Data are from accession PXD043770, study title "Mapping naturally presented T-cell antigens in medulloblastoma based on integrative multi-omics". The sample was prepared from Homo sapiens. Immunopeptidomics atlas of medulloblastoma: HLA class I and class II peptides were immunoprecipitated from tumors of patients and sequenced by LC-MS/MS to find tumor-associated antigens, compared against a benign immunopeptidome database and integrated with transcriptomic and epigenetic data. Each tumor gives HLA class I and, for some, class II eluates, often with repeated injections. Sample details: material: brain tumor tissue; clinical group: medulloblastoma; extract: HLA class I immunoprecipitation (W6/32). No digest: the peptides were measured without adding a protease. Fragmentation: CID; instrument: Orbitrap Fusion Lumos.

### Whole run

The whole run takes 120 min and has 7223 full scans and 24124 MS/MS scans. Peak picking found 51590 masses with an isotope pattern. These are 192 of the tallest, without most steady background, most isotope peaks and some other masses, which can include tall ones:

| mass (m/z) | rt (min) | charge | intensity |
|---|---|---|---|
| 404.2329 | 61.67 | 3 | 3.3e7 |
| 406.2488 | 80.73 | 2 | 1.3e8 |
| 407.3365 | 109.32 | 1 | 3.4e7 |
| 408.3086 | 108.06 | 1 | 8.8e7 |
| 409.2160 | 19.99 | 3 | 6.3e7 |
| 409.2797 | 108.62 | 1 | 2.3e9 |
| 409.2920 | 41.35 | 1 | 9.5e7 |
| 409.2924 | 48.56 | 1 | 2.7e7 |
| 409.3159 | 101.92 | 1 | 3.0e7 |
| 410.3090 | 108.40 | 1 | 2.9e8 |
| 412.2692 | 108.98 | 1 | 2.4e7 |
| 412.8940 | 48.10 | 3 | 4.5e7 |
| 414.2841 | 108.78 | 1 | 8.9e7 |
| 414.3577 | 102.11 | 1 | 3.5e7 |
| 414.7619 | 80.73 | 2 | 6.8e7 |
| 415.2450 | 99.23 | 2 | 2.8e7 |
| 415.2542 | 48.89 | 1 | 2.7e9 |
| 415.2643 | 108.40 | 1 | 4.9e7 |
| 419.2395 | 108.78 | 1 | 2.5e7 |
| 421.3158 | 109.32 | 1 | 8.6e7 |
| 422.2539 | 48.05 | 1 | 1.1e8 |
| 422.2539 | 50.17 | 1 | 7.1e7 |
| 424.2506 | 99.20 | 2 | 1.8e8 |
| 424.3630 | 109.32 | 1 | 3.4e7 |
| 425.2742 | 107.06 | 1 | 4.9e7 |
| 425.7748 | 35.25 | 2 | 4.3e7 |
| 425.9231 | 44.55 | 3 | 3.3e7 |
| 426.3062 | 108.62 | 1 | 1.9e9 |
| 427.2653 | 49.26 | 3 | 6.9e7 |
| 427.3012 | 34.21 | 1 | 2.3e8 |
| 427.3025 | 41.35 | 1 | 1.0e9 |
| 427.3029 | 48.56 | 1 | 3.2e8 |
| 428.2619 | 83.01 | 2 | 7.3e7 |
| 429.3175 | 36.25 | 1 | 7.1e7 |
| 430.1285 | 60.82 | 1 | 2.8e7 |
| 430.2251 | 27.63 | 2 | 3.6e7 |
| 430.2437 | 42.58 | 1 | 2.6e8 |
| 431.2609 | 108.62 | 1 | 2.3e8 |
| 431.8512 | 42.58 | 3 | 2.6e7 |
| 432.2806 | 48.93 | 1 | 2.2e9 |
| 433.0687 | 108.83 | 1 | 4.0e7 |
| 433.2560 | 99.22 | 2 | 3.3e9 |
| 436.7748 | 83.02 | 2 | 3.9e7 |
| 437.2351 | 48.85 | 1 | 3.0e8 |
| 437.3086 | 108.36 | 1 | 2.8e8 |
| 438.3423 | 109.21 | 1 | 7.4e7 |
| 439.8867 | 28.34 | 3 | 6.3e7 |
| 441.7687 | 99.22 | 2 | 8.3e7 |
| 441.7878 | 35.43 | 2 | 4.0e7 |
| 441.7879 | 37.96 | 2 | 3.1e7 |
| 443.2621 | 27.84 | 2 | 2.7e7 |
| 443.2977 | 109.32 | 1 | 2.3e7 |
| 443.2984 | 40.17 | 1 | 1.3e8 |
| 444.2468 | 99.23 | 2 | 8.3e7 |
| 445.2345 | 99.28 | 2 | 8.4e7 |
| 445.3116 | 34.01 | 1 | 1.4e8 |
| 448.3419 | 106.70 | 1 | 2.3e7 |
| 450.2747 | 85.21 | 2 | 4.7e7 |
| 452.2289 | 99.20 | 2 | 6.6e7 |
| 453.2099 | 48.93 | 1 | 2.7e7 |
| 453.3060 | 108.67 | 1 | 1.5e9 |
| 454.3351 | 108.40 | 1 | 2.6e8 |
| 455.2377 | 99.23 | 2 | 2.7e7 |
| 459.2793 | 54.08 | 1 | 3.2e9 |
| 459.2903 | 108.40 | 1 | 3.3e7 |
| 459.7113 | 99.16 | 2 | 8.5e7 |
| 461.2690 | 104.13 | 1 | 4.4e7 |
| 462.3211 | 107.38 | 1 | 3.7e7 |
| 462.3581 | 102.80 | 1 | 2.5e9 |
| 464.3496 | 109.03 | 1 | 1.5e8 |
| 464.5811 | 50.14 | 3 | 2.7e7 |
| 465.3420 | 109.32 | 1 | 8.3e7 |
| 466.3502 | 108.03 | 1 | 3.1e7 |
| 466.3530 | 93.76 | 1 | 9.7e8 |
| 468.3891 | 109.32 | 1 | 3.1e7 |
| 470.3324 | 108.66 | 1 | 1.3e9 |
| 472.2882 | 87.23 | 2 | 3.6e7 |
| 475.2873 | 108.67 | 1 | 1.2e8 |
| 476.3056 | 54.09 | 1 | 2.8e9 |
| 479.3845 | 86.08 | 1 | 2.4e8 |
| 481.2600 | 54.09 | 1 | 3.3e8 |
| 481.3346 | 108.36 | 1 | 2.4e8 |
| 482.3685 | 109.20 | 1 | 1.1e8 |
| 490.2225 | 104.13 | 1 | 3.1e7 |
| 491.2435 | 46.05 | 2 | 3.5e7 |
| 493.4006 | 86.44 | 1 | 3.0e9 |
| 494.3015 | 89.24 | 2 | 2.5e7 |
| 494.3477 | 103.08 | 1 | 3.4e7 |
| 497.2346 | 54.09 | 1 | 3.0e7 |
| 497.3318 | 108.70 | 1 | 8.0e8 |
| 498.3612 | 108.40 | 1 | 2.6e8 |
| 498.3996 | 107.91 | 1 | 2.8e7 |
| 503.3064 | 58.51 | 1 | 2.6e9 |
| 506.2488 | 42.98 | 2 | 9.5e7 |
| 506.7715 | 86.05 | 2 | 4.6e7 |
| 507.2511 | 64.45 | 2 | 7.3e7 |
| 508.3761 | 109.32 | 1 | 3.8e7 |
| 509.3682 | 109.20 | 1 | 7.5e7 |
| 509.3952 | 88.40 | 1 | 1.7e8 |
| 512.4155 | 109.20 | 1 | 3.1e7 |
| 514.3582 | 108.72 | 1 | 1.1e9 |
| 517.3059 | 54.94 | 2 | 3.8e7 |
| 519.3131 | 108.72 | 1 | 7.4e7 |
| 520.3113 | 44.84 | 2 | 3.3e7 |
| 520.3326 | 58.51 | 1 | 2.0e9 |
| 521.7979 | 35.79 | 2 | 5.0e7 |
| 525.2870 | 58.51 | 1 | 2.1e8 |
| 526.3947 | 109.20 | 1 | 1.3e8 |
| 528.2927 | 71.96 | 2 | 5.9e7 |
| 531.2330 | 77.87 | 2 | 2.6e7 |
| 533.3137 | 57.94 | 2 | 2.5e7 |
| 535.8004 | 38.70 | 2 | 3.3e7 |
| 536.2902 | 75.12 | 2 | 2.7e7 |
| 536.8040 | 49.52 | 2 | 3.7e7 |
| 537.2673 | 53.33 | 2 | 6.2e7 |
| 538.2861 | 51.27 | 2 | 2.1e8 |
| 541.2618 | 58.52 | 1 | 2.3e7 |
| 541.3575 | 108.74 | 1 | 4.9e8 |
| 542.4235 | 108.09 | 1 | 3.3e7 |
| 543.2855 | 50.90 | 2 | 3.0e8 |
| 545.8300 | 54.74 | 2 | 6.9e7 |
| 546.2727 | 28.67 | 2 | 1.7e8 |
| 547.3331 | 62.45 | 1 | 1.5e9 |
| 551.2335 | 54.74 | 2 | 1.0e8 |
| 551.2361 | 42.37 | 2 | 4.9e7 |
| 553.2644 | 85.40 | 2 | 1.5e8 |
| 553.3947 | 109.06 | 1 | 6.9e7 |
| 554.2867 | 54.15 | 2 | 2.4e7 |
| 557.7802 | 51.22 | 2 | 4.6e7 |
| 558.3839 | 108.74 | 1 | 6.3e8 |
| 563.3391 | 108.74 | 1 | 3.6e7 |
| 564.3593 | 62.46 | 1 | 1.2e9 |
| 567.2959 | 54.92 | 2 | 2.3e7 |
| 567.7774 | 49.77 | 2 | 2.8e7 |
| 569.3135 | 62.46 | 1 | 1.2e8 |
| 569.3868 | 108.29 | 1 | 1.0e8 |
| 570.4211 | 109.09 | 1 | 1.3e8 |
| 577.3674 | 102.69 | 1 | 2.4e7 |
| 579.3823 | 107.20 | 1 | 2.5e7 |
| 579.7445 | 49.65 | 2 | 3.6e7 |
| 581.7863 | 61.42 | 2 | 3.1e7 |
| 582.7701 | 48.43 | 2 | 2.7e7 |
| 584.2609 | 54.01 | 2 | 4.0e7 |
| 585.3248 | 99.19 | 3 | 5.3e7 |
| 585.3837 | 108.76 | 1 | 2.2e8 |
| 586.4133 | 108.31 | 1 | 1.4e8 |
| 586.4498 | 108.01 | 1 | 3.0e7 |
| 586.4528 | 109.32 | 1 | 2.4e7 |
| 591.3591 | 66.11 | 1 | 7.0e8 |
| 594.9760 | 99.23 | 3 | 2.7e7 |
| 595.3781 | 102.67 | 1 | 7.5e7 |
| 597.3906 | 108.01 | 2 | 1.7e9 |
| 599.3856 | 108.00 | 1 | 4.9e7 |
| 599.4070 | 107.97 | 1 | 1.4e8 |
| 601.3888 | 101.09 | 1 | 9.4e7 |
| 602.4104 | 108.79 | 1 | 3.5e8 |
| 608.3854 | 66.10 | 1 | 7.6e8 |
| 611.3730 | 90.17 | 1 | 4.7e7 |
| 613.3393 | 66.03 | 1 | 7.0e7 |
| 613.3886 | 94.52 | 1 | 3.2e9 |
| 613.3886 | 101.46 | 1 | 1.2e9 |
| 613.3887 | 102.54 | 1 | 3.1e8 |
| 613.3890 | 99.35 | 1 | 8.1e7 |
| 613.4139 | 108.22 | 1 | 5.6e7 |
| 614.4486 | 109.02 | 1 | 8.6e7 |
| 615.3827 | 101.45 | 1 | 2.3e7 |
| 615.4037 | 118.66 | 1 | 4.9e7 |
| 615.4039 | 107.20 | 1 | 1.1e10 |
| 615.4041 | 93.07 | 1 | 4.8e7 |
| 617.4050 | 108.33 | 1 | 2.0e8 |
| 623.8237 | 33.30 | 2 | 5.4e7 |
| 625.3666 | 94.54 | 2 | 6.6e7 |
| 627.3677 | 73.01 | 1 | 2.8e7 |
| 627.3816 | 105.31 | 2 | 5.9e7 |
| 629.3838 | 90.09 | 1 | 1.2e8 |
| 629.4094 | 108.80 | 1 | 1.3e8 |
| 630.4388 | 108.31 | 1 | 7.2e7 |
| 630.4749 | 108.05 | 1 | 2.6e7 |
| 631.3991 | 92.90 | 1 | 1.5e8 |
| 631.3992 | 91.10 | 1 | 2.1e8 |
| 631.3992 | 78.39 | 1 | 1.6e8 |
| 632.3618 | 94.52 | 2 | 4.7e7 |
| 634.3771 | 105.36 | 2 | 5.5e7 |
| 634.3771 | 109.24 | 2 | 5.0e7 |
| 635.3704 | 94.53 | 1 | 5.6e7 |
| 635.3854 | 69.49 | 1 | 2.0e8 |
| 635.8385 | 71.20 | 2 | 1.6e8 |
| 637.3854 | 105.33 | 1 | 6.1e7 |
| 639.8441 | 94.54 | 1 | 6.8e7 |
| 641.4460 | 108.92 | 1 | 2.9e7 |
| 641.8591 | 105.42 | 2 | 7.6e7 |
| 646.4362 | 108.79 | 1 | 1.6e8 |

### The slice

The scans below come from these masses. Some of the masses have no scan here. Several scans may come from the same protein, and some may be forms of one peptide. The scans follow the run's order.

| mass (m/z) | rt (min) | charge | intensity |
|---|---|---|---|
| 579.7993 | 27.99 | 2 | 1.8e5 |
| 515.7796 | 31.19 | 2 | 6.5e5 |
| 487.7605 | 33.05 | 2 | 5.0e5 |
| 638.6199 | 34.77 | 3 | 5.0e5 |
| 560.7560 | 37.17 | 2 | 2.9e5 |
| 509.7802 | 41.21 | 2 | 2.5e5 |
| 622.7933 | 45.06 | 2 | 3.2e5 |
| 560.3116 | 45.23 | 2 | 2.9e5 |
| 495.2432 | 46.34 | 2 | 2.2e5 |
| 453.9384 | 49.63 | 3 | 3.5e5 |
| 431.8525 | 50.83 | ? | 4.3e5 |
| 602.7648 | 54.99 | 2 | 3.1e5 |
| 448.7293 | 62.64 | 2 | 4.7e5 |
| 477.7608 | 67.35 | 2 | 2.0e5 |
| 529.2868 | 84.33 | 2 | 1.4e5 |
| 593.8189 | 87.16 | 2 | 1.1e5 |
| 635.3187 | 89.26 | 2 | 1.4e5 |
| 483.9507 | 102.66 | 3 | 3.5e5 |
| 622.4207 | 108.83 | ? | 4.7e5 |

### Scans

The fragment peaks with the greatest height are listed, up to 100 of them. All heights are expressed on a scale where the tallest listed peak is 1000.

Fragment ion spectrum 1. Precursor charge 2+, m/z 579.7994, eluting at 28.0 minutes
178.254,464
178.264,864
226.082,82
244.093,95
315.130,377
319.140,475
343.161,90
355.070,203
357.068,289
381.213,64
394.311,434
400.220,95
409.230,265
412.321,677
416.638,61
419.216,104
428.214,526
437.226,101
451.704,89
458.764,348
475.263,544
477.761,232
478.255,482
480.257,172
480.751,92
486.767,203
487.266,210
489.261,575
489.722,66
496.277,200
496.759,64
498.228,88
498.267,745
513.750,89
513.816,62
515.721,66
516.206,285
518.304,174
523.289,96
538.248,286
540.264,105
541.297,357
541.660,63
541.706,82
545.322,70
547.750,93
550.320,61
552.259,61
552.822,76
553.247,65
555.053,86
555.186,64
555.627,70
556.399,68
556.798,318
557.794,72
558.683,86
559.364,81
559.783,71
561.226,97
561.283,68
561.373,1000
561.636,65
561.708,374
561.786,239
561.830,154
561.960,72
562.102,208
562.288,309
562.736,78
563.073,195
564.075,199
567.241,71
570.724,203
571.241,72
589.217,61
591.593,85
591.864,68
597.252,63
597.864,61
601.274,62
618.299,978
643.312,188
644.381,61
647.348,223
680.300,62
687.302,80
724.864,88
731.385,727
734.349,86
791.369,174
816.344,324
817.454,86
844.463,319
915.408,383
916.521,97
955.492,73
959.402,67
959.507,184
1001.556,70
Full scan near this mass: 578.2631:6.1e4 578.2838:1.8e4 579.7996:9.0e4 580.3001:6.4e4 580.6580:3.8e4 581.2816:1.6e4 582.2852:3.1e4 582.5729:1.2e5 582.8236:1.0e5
Explained peaks: 319.140 is y2; 561.283 is y4; 618.299 is y5; 731.385 is y6; 844.463 is y7; 486.767 is y8(2+); 315.130 is b3; 428.214 is b4; 541.297 is b5; 489.261 is b9(2+); 601.274 is y5-NH3; 955.492 is y8-NH3; 478.255 is y8-NH3(2+); 523.289 is b5-H2O; 959.507 is b9-H2O; 480.257 is b9-H2O(2+); 480.751 is b9-NH3(2+); 400.220 is a4; 437.226 is int. GNKH; 487.266 is y8(2+) M+1
Interpretation: GEQLIGNKHY
Est. probability: 0.99
Runners-up: n/a
From: Guanine nucleotide exchange factor DBS (MCF2L, O15068)

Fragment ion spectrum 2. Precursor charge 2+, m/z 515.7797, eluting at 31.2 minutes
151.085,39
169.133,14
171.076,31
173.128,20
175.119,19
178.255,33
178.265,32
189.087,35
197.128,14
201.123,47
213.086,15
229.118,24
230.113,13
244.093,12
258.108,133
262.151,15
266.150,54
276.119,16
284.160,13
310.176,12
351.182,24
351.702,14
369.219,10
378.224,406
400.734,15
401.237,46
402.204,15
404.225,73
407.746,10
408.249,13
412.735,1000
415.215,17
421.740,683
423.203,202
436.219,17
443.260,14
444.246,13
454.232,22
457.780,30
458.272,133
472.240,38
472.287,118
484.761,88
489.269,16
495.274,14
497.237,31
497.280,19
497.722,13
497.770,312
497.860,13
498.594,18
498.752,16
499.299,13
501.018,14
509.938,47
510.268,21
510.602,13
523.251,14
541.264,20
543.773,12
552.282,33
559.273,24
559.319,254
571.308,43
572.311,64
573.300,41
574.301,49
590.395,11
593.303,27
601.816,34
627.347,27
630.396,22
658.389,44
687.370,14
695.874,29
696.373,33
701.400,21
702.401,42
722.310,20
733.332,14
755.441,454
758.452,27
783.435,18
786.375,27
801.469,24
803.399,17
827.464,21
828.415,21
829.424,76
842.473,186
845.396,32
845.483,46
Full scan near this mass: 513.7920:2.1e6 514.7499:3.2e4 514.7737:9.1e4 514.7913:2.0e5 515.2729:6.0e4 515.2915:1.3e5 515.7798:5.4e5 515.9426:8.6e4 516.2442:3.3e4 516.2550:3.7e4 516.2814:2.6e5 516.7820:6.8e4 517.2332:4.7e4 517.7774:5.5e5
Explained peaks: 175.119 is y1; 262.151 is y2; 472.287 is y4; 559.319 is y5; 658.389 is y6; 755.441 is y7; 378.224 is y7(2+); 842.473 is y8; 421.740 is y8(2+); 189.087 is b2; 276.119 is b3; 472.240 is b5; 559.273 is b6; 369.219 is y7-H2O(2+); 412.735 is y8-H2O(2+); 171.076 is b2-H2O; 258.108 is b3-H2O; 454.232 is b5-H2O; 541.264 is b6-H2O; 444.246 is a5; 169.133 is int. PV-CO; 173.128 is int. IS-CO; 197.128 is int. PV; 201.123 is int. IS; 266.150 is int. SPV-H2O; 284.160 is int. SPV
Interpretation: STSPVSPISR
Est. probability: 0.99
Runners-up: n/a
From: SET-binding protein (SETBP1, Q9Y6X0)
Probably mixed in: NASQLITQR [z=2] - 404.225 is y3; 627.347 is b6; 630.396 is y5; 758.452 is y6; 845.483 is y7

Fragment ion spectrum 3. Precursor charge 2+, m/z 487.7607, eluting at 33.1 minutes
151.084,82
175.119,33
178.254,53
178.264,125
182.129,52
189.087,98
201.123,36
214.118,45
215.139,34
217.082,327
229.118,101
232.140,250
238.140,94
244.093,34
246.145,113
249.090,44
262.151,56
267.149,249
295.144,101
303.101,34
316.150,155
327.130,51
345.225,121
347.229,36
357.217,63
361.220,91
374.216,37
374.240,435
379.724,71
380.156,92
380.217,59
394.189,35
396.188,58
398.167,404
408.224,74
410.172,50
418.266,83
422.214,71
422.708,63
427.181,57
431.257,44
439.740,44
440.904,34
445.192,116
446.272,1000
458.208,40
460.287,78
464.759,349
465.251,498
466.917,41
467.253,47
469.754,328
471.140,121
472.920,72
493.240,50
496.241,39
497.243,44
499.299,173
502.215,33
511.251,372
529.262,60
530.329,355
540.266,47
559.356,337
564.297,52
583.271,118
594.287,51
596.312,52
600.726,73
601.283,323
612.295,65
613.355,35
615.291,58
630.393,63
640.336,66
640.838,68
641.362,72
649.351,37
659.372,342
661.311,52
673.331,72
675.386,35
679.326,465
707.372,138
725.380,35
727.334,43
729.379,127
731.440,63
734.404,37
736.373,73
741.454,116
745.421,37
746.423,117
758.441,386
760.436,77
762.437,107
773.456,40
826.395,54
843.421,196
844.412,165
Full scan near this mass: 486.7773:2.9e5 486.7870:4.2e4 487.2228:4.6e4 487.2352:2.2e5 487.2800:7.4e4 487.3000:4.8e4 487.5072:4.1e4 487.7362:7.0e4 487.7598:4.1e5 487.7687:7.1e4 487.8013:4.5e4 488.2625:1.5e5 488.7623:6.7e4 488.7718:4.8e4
Explained peaks: 246.145 is y2; 374.240 is y3; 530.329 is y5; 659.372 is y6; 758.441 is y7; 379.724 is y7(2+); 217.082 is b2; 316.150 is b3; 445.192 is b4; 502.215 is b5; 601.283 is b6; 729.379 is b7; 843.421 is b8; 422.214 is b8(2+); 229.118 is y2-NH3; 357.217 is y3-NH3; 641.362 is y6-H2O; 427.181 is b4-H2O; 583.271 is b6-H2O; 826.395 is b8-NH3; 189.087 is a2
Interpretation: SEVEGVKNI
Est. probability: 0.99
Runners-up: n/a
From: Vesicle-associated membrane protein 8 (VAMP8, Q9BV40)
Probably mixed in: ENTAITIGR [z=2] - 175.119 is y1; 232.140 is y2; 244.093 is b2; 345.225 is y3; 446.272 is y4; 529.262 is b5; 559.356 is y5; 630.393 is y6; 731.440 is y7

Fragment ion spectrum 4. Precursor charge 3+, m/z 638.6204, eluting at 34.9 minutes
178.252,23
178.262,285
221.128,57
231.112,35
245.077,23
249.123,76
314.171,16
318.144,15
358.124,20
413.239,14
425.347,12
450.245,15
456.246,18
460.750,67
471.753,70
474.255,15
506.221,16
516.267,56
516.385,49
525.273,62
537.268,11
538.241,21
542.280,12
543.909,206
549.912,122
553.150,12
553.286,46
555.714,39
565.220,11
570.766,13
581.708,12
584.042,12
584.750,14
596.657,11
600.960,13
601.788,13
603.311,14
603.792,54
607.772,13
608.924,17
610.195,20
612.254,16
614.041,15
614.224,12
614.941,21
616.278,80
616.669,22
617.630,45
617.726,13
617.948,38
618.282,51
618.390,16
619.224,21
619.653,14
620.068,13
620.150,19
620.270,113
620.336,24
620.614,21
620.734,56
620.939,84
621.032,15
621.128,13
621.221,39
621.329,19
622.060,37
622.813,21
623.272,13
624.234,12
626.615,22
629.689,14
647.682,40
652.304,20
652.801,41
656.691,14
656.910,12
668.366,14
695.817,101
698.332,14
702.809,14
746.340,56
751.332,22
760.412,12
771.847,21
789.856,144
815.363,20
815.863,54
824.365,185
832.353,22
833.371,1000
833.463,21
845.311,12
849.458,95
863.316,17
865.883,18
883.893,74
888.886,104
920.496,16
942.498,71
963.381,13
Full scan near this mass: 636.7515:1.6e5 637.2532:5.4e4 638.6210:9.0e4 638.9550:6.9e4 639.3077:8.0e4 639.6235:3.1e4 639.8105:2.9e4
Explained peaks: 698.332 is y6; 570.766 is y10(2+); 652.304 is y11(2+); 695.817 is y12(2+); 746.340 is y13(2+); 789.856 is y14(2+); 833.371 is y15(2+); 883.893 is y16(2+); 249.123 is b2; 702.809 is b13(2+); 824.365 is y15-H2O(2+); 231.112 is b2-H2O; 318.144 is b3-H2O; 506.221 is b5-H2O; 832.353 is b15-NH3(2+); 221.128 is a2
Interpretation: FTSSTSYNRGDSTFESK
Est. probability: 0.99
Runners-up: n/a
From: Fibrinogen alpha chain (FGA, P02671)

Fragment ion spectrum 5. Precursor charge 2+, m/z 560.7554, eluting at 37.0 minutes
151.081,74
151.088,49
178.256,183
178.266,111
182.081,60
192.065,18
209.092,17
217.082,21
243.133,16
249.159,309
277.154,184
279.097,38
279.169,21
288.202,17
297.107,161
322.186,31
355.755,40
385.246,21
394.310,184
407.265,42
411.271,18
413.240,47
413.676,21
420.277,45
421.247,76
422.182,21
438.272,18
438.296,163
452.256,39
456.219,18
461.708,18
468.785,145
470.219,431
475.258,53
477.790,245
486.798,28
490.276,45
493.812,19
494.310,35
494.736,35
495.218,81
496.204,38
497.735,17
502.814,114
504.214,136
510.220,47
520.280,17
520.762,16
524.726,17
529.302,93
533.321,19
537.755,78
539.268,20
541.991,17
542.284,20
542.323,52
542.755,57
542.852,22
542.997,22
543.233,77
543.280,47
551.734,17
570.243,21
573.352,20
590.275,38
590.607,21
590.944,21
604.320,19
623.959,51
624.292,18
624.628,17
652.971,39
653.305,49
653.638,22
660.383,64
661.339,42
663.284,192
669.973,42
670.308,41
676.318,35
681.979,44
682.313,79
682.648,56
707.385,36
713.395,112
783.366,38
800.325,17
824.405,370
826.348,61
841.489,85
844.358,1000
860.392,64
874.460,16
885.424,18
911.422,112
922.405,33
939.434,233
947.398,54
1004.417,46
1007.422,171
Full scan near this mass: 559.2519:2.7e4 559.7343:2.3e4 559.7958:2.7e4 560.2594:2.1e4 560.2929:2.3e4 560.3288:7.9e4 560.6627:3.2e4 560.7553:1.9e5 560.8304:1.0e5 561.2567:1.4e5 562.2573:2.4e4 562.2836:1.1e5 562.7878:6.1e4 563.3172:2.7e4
Explained peaks: 182.081 is y1; 297.107 is y2; 844.358 is y7; 1007.422 is y8; 504.214 is y8(2+); 277.154 is b2; 490.276 is b4; 604.320 is b5; 661.339 is b6; 824.405 is b7; 939.434 is b8; 470.219 is b8(2+); 279.097 is y2-H2O; 826.348 is y7-H2O; 413.676 is y7-H2O(2+); 922.405 is b8-NH3; 461.708 is b8-NH3(2+); 249.159 is a2
Interpretation: IYGRNGYDY
Est. probability: 0.99
Runners-up: n/a
From: Serine/arginine-rich splicing factor 9 (SRSF9, Q13242)

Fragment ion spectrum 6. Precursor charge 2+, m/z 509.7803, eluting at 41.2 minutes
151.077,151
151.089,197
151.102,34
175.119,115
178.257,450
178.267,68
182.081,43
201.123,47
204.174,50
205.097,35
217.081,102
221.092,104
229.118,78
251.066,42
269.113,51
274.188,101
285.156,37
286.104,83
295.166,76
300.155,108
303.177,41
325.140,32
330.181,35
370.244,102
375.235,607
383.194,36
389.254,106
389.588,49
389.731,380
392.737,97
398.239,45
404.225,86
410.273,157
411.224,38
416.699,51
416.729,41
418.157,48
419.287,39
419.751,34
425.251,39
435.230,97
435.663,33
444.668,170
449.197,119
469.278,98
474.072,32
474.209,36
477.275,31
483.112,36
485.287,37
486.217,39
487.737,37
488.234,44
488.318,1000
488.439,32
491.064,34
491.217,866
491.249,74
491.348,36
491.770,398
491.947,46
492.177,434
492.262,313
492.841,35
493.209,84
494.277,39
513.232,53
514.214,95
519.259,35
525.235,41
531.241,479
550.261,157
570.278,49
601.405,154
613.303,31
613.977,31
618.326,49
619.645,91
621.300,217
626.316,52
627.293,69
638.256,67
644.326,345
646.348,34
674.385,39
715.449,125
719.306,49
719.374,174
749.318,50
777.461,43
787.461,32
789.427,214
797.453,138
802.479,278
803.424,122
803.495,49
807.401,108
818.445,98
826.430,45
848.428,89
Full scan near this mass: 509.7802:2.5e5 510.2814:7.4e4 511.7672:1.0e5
Explained peaks: 175.119 is y1; 274.188 is y2; 375.235 is y3; 488.318 is y4; 601.405 is y5; 715.449 is y6; 802.479 is y7; 217.081 is b2; 418.157 is b4; 531.241 is b5; 644.326 is b6; 392.737 is y7-H2O(2+); 286.104 is b3-H2O; 513.232 is b5-H2O; 514.214 is b5-NH3; 626.316 is b6-H2O; 627.293 is b6-NH3; 826.430 is b8-H2O
Interpretation: DTSNIITVR
Est. probability: 0.99
Runners-up: n/a
From: Threonine--tRNA ligase 2, cytoplasmic (TARS3, A2RTX5)

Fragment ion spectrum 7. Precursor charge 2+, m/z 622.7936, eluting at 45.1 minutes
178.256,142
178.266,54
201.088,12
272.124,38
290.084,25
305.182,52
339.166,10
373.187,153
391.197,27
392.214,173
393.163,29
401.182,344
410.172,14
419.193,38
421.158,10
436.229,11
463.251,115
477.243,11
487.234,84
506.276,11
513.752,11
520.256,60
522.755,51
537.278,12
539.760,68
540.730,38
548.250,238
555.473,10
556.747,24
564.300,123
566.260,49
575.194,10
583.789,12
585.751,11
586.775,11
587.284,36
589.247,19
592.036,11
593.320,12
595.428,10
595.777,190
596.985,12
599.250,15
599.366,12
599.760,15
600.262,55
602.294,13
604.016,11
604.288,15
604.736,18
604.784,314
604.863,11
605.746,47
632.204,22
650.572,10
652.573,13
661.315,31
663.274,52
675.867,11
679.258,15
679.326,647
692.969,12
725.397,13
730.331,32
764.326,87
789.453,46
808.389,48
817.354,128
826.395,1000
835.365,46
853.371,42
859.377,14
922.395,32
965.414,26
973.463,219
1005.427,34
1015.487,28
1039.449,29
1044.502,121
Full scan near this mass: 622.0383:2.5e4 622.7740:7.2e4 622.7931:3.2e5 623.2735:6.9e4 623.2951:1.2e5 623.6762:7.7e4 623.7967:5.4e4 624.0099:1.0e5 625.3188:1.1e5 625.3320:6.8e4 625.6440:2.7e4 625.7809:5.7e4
Explained peaks: 305.182 is y3; 392.214 is y4; 463.251 is y5; 564.300 is y6; 679.326 is y7; 826.395 is y8; 973.463 is y9; 487.234 is y9(2+); 1044.502 is y10; 522.755 is y10(2+); 201.088 is b2; 272.124 is b3; 419.193 is b4; 566.260 is b5; 853.371 is b8; 661.315 is y7-H2O; 808.389 is y8-H2O; 513.752 is y10-H2O(2+); 401.182 is b4-H2O; 548.250 is b5-H2O; 663.274 is b6-H2O; 764.326 is b7-H2O; 835.365 is b8-H2O; 922.395 is b9-H2O; 391.197 is a4; 410.172 is int. FFD
Interpretation: EAAFFDTASTGK
Est. probability: 0.99
Runners-up: n/a
From: Fibrinogen alpha chain (FGA, P02671)

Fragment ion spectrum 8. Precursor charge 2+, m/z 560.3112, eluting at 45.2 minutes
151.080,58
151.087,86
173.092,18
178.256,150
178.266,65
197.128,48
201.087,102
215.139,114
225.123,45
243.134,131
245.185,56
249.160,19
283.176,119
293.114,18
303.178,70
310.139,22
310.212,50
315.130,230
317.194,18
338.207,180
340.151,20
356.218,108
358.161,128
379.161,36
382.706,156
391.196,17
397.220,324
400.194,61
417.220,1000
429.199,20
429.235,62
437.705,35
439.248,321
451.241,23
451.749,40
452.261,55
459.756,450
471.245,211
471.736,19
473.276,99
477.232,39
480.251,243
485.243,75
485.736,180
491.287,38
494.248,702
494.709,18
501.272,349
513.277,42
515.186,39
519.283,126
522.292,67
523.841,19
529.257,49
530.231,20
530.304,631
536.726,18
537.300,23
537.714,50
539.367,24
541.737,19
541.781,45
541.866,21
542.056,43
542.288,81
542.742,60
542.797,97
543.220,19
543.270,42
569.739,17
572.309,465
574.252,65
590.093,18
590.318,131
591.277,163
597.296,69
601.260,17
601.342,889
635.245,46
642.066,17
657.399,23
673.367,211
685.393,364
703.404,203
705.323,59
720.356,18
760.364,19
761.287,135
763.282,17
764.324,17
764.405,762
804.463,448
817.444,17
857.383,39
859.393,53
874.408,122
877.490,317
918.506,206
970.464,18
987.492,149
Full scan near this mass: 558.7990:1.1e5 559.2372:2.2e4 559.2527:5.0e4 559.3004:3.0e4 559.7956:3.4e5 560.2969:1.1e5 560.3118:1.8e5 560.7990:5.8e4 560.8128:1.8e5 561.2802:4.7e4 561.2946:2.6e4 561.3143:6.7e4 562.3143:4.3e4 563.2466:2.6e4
Explained peaks: 303.178 is y2; 417.220 is y3; 530.304 is y4; 601.342 is y5; 764.405 is y6; 382.706 is y6(2+); 877.490 is y7; 439.248 is y7(2+); 243.134 is b2; 356.218 is b3; 519.283 is b4; 590.318 is b5; 703.404 is b6; 817.444 is b7; 400.194 is y3-NH3; 513.277 is y4-NH3; 225.123 is b2-H2O; 338.207 is b3-H2O; 501.272 is b4-H2O; 572.309 is b5-H2O; 685.393 is b6-H2O; 215.139 is a2; 491.287 is a4
Interpretation: EIIYAINQR
Est. probability: 0.99
Runners-up: n/a
From: Glycogen phosphorylase, brain form (PYGB, P11216)

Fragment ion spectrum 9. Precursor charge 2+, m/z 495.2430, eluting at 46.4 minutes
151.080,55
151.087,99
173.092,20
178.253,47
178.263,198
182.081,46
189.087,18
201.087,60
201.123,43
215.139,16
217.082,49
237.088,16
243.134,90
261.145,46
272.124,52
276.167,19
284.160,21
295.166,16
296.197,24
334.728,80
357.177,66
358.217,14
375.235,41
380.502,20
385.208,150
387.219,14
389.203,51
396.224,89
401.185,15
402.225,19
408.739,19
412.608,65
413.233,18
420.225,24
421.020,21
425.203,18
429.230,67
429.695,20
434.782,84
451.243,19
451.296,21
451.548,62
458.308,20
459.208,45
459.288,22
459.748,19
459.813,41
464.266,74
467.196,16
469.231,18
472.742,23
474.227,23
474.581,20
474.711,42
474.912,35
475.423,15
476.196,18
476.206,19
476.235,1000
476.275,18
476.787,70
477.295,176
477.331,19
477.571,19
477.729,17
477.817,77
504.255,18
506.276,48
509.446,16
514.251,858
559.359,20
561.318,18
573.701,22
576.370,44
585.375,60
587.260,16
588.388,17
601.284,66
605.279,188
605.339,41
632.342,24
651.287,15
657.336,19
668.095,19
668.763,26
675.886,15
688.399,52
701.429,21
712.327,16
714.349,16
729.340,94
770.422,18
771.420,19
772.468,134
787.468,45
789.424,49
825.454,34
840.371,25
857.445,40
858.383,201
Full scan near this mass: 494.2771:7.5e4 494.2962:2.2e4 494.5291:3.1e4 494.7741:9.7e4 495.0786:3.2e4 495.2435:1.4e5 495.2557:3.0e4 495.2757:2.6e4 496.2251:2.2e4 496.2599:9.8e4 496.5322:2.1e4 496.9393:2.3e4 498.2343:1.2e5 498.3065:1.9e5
Explained peaks: 261.145 is y2; 389.203 is y3; 476.235 is y4; 605.279 is y5; 201.087 is b2; 272.124 is b3; 385.208 is b4; 514.251 is b5; 601.284 is b6; 729.340 is b7; 858.383 is b8; 243.134 is y2-H2O; 459.208 is y4-NH3; 840.371 is b8-H2O; 173.092 is a2; 189.087 is int. ES-CO; 217.082 is int. ES
Interpretation: AEALESQEL
Est. probability: 0.99
Runners-up: n/a
From: Alpha-2-macroglobulin (A2M, P01023)

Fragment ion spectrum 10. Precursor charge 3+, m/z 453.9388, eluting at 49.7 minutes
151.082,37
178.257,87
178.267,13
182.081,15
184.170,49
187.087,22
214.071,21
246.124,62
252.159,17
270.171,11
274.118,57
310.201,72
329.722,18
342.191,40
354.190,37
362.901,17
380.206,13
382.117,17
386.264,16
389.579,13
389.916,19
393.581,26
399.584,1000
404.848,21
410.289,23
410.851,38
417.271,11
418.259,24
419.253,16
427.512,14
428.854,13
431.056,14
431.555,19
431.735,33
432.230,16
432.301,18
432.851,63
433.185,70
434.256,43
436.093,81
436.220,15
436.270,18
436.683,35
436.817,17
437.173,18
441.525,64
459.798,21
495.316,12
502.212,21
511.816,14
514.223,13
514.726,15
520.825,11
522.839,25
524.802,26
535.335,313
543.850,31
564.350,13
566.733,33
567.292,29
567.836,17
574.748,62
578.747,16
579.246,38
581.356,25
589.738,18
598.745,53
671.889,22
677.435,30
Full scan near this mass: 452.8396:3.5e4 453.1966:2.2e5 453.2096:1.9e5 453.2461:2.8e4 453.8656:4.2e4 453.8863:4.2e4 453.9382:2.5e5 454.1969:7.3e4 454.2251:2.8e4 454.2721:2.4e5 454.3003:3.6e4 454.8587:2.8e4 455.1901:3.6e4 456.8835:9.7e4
Explained peaks: 182.081 is y1; 564.350 is y4; 677.435 is y5; 417.271 is y6(2+); 495.316 is y7(2+); 543.850 is y8(2+); 362.901 is y8(3+); 274.118 is b2; 342.191 is b5(2+); 511.816 is b8(2+); 535.335 is y8-NH3(2+); 581.356 is b9-NH3(2+); 246.124 is a2
Interpretation: SWPRRLLLRY
Est. probability: 0.99
Runners-up: n/a
From: Protein APCDD1 (APCDD1, Q8J025)

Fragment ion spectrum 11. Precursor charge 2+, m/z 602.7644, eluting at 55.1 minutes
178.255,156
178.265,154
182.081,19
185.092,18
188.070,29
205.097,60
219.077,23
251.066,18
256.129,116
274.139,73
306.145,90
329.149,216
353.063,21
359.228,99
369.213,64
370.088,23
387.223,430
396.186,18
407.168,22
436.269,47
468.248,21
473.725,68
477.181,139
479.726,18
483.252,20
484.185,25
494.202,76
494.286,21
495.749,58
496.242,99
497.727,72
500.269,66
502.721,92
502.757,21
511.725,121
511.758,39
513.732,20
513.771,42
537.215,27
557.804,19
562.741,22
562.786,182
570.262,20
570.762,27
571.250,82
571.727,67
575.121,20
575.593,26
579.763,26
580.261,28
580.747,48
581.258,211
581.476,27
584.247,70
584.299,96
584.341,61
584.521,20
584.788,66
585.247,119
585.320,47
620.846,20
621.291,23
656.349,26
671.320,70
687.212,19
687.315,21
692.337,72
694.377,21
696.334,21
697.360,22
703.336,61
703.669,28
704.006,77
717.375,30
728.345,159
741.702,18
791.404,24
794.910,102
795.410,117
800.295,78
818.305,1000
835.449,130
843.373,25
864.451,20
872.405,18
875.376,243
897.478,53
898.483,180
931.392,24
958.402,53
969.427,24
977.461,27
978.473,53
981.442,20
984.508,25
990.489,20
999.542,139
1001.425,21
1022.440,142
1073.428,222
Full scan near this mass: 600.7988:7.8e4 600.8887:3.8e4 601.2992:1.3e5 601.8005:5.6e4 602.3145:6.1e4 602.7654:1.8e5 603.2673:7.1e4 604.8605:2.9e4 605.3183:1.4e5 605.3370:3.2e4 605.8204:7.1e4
Explained peaks: 477.181 is y4; 818.305 is y7; 931.392 is y8; 274.139 is b3; 387.223 is b4; 728.345 is b7; 843.373 is b8; 958.402 is b9; 1073.428 is b10; 800.295 is y7-H2O; 185.092 is b2-H2O; 256.129 is b3-H2O; 369.213 is b4-H2O; 359.228 is a4; 687.212 is int. PDEDDD
Interpretation: TTALPDEDDDL
Est. probability: 0.99
Runners-up: n/a
From: GTP-binding nuclear protein Ran (RAN, P62826)

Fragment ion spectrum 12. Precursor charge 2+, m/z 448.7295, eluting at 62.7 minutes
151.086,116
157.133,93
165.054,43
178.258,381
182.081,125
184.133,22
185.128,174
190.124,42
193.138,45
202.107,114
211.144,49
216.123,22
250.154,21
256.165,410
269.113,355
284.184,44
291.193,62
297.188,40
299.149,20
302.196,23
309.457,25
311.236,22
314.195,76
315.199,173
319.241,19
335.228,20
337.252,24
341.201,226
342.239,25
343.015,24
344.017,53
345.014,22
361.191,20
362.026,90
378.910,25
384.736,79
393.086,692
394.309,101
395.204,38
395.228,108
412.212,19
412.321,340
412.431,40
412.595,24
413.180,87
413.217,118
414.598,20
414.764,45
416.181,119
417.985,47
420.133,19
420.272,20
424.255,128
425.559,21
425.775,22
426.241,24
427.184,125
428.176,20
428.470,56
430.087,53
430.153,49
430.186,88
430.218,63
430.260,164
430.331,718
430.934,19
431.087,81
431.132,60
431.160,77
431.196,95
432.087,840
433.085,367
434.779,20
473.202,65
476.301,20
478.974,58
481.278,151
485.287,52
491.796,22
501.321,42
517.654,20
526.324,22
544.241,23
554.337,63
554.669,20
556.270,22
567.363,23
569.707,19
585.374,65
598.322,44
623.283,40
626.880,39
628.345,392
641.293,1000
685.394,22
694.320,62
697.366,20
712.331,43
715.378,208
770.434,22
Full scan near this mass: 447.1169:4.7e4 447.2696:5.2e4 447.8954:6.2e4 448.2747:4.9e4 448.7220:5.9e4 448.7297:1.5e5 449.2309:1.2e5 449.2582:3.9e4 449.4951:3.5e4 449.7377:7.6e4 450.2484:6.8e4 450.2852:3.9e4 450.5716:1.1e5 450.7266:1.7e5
Explained peaks: 182.081 is y1; 269.113 is y2; 416.181 is y3; 473.202 is y4; 544.241 is y5; 641.293 is y6; 712.331 is y7; 185.128 is b2; 256.165 is b3; 424.255 is b5; 481.278 is b6; 628.345 is b7; 715.378 is b8; 623.283 is y6-H2O; 694.320 is y7-H2O; 697.366 is b8-H2O; 157.133 is a2
Interpretation: ALAPAGFSY
Est. probability: 0.99
Runners-up: n/a
From: Histone-lysine N-methyltransferase, H3 lysine-79 specific (DOT1L, Q8TEK3)

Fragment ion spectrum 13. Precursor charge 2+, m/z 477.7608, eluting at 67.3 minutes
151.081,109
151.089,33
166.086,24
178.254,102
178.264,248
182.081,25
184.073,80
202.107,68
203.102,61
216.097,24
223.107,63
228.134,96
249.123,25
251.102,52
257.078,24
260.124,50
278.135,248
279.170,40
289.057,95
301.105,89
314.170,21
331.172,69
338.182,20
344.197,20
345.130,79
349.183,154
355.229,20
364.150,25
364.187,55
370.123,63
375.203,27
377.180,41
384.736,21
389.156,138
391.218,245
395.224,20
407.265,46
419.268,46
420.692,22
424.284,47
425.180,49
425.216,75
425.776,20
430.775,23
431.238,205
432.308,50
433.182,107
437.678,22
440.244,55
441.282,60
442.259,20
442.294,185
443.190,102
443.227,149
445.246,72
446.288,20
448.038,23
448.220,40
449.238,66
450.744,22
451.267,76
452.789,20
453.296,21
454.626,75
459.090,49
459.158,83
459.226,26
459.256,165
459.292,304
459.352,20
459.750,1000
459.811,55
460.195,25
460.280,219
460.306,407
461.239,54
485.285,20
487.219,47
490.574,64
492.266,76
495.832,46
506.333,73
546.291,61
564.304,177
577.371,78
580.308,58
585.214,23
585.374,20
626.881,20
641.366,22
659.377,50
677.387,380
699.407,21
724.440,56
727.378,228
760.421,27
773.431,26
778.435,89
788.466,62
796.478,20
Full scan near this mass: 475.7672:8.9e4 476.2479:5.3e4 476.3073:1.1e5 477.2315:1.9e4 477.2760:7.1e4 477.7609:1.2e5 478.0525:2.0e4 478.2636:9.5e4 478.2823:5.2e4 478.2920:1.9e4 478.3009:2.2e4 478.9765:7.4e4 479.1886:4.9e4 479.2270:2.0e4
Explained peaks: 278.135 is y3; 391.218 is y4; 492.266 is y5; 249.123 is b2; 564.304 is b5; 677.387 is b6; 778.435 is b7; 260.124 is y3-H2O; 344.197 is b3-H2O; 445.246 is b4-H2O; 546.291 is b5-H2O; 659.377 is b6-H2O; 760.421 is b7-H2O
Interpretation: FTLTTLTTG
Est. probability: 0.99
Runners-up: n/a
From: Galactocerebrosidase (GALC, P54803)

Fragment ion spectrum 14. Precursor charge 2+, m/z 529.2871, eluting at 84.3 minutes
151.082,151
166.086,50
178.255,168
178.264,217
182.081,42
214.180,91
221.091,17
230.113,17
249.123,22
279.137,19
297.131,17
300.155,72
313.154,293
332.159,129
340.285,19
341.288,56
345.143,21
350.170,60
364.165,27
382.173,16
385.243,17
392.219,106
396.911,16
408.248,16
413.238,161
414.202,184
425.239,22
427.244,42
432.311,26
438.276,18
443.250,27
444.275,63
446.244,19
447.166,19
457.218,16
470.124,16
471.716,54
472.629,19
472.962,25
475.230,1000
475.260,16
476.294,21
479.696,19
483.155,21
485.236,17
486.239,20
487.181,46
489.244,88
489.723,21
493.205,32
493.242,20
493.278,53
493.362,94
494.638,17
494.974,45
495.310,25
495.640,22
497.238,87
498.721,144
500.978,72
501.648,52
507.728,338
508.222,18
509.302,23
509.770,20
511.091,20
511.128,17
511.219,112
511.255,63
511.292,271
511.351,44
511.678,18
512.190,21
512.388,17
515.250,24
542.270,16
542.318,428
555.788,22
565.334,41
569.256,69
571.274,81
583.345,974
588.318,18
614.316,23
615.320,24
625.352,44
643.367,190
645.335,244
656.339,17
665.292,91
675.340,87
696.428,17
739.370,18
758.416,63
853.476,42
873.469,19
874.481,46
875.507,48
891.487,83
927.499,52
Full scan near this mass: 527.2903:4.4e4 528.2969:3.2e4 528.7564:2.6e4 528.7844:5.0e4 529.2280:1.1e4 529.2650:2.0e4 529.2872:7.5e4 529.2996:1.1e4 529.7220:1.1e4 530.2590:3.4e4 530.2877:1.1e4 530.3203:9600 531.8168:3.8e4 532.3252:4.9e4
Explained peaks: 475.230 is y4; 588.318 is y5; 645.335 is y6; 758.416 is y7; 300.155 is b3; 413.238 is b4; 583.345 is b6; 853.476 is b9; 457.218 is y4-H2O; 565.334 is b6-H2O; 385.243 is a4
Interpretation: GEIIGLGNVW
Est. probability: 0.99
Runners-up: n/a
From: Sodium- and chloride-dependent betaine transporter (SLC6A12, P48065) (or a close relative)
Probably mixed in: IETVVTTFF [z=2] - 166.086 is y1; 313.154 is y2; 414.202 is y3; 443.250 is b4; 515.250 is y4; 542.318 is b5; 614.316 is y5; 643.367 is b6; 891.487 is b8

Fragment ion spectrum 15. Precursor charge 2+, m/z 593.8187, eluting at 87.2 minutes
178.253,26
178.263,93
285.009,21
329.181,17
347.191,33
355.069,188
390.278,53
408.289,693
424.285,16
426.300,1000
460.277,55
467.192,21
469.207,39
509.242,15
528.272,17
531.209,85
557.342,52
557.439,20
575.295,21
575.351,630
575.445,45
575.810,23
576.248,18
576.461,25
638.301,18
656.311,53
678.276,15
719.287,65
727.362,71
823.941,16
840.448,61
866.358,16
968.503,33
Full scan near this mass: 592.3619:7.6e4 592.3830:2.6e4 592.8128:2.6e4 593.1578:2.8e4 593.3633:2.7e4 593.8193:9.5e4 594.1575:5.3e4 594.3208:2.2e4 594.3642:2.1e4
Explained peaks: 347.191 is y3; 460.277 is y4; 727.362 is b6; 840.448 is b7; 968.503 is b8; 329.181 is y3-H2O
Interpretation: LDLQEQLQSL
Est. probability: 0.80
Runners-up: EELQNLIQSL (prob. 0.05)
More than one peptide fits the precursor and some of the fragments.

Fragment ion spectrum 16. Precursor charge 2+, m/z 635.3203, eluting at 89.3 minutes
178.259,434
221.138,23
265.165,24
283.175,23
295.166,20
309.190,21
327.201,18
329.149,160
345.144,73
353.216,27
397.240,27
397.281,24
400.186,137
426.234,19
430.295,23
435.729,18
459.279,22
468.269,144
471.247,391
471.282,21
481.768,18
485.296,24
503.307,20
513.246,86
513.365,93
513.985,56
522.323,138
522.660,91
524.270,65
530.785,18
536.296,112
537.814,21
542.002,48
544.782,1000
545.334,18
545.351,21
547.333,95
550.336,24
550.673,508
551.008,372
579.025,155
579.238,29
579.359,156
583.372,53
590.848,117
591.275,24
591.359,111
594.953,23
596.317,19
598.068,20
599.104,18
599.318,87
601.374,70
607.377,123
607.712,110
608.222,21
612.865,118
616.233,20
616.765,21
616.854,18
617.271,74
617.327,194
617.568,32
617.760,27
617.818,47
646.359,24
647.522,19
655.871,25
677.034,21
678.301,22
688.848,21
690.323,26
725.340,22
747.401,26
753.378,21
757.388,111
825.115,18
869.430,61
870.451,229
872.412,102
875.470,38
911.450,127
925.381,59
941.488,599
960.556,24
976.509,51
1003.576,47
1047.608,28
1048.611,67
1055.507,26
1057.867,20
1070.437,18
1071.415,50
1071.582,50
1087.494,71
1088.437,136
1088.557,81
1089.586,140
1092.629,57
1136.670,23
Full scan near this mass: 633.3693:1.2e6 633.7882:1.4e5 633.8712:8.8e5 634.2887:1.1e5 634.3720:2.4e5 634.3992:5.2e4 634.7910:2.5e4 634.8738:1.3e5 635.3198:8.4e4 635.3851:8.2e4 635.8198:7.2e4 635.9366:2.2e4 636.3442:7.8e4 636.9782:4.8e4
Explained peaks: 329.149 is y2; 400.186 is y3; 757.388 is y6; 513.246 is b4; 870.451 is b7; 435.729 is b7(2+); 941.488 is b8; 471.247 is b8(2+); 1088.557 is b9; 544.782 is b9(2+)
Interpretation: HFEVPFIAFY
Est. probability: 0.85
Runners-up: n/a
From: Transcription elongation factor SPT6 (SUPT6H, Q7KZ85)

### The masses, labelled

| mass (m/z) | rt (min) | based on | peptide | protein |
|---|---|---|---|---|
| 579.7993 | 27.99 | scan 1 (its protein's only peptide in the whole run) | GEQLIGNKHY | MCF2L (rests on one peptide) |
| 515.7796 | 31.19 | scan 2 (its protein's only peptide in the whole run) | STSPVSPISR | SETBP1 (rests on one peptide) |
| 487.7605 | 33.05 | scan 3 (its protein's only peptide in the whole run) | SEVEGVKNI | VAMP8 (rests on one peptide) |
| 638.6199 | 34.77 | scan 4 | FTSSTSYNRGDSTFESK | FGA |
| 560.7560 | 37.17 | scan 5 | IYGRNGYDY | SRSF9 |
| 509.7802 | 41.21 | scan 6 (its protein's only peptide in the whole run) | DTSNIITVR | TARS3 (rests on one peptide) |
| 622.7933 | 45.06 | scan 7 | EAAFFDTASTGK | FGA |
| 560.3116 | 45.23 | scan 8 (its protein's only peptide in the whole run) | EIIYAINQR | PYGB (rests on one peptide) |
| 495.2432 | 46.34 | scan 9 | AEALESQEL | A2M |
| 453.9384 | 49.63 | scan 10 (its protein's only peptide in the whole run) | SWPRRLLLRY | APCDD1 (rests on one peptide) |
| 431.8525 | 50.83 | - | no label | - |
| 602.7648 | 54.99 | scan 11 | TTALPDEDDDL | RAN |
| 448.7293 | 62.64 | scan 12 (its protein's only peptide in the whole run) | ALAPAGFSY | DOT1L (rests on one peptide) |
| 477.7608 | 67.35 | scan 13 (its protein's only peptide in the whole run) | FTLTTLTTG | GALC (rests on one peptide) |
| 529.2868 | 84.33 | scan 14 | GEIIGLGNVW | SLC6A12 (or a close relative) |
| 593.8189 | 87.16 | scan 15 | LDLQEQLQSL (uncertain) | - |
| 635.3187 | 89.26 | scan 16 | HFEVPFIAFY | SUPT6H |
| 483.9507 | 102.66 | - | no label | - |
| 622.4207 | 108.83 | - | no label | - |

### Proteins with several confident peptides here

- Scans 4 and 7: 2 peptides of Fibrinogen alpha chain (FGA, P02671). These scans cover residues 516-527 and 583-599 of its 866 residues.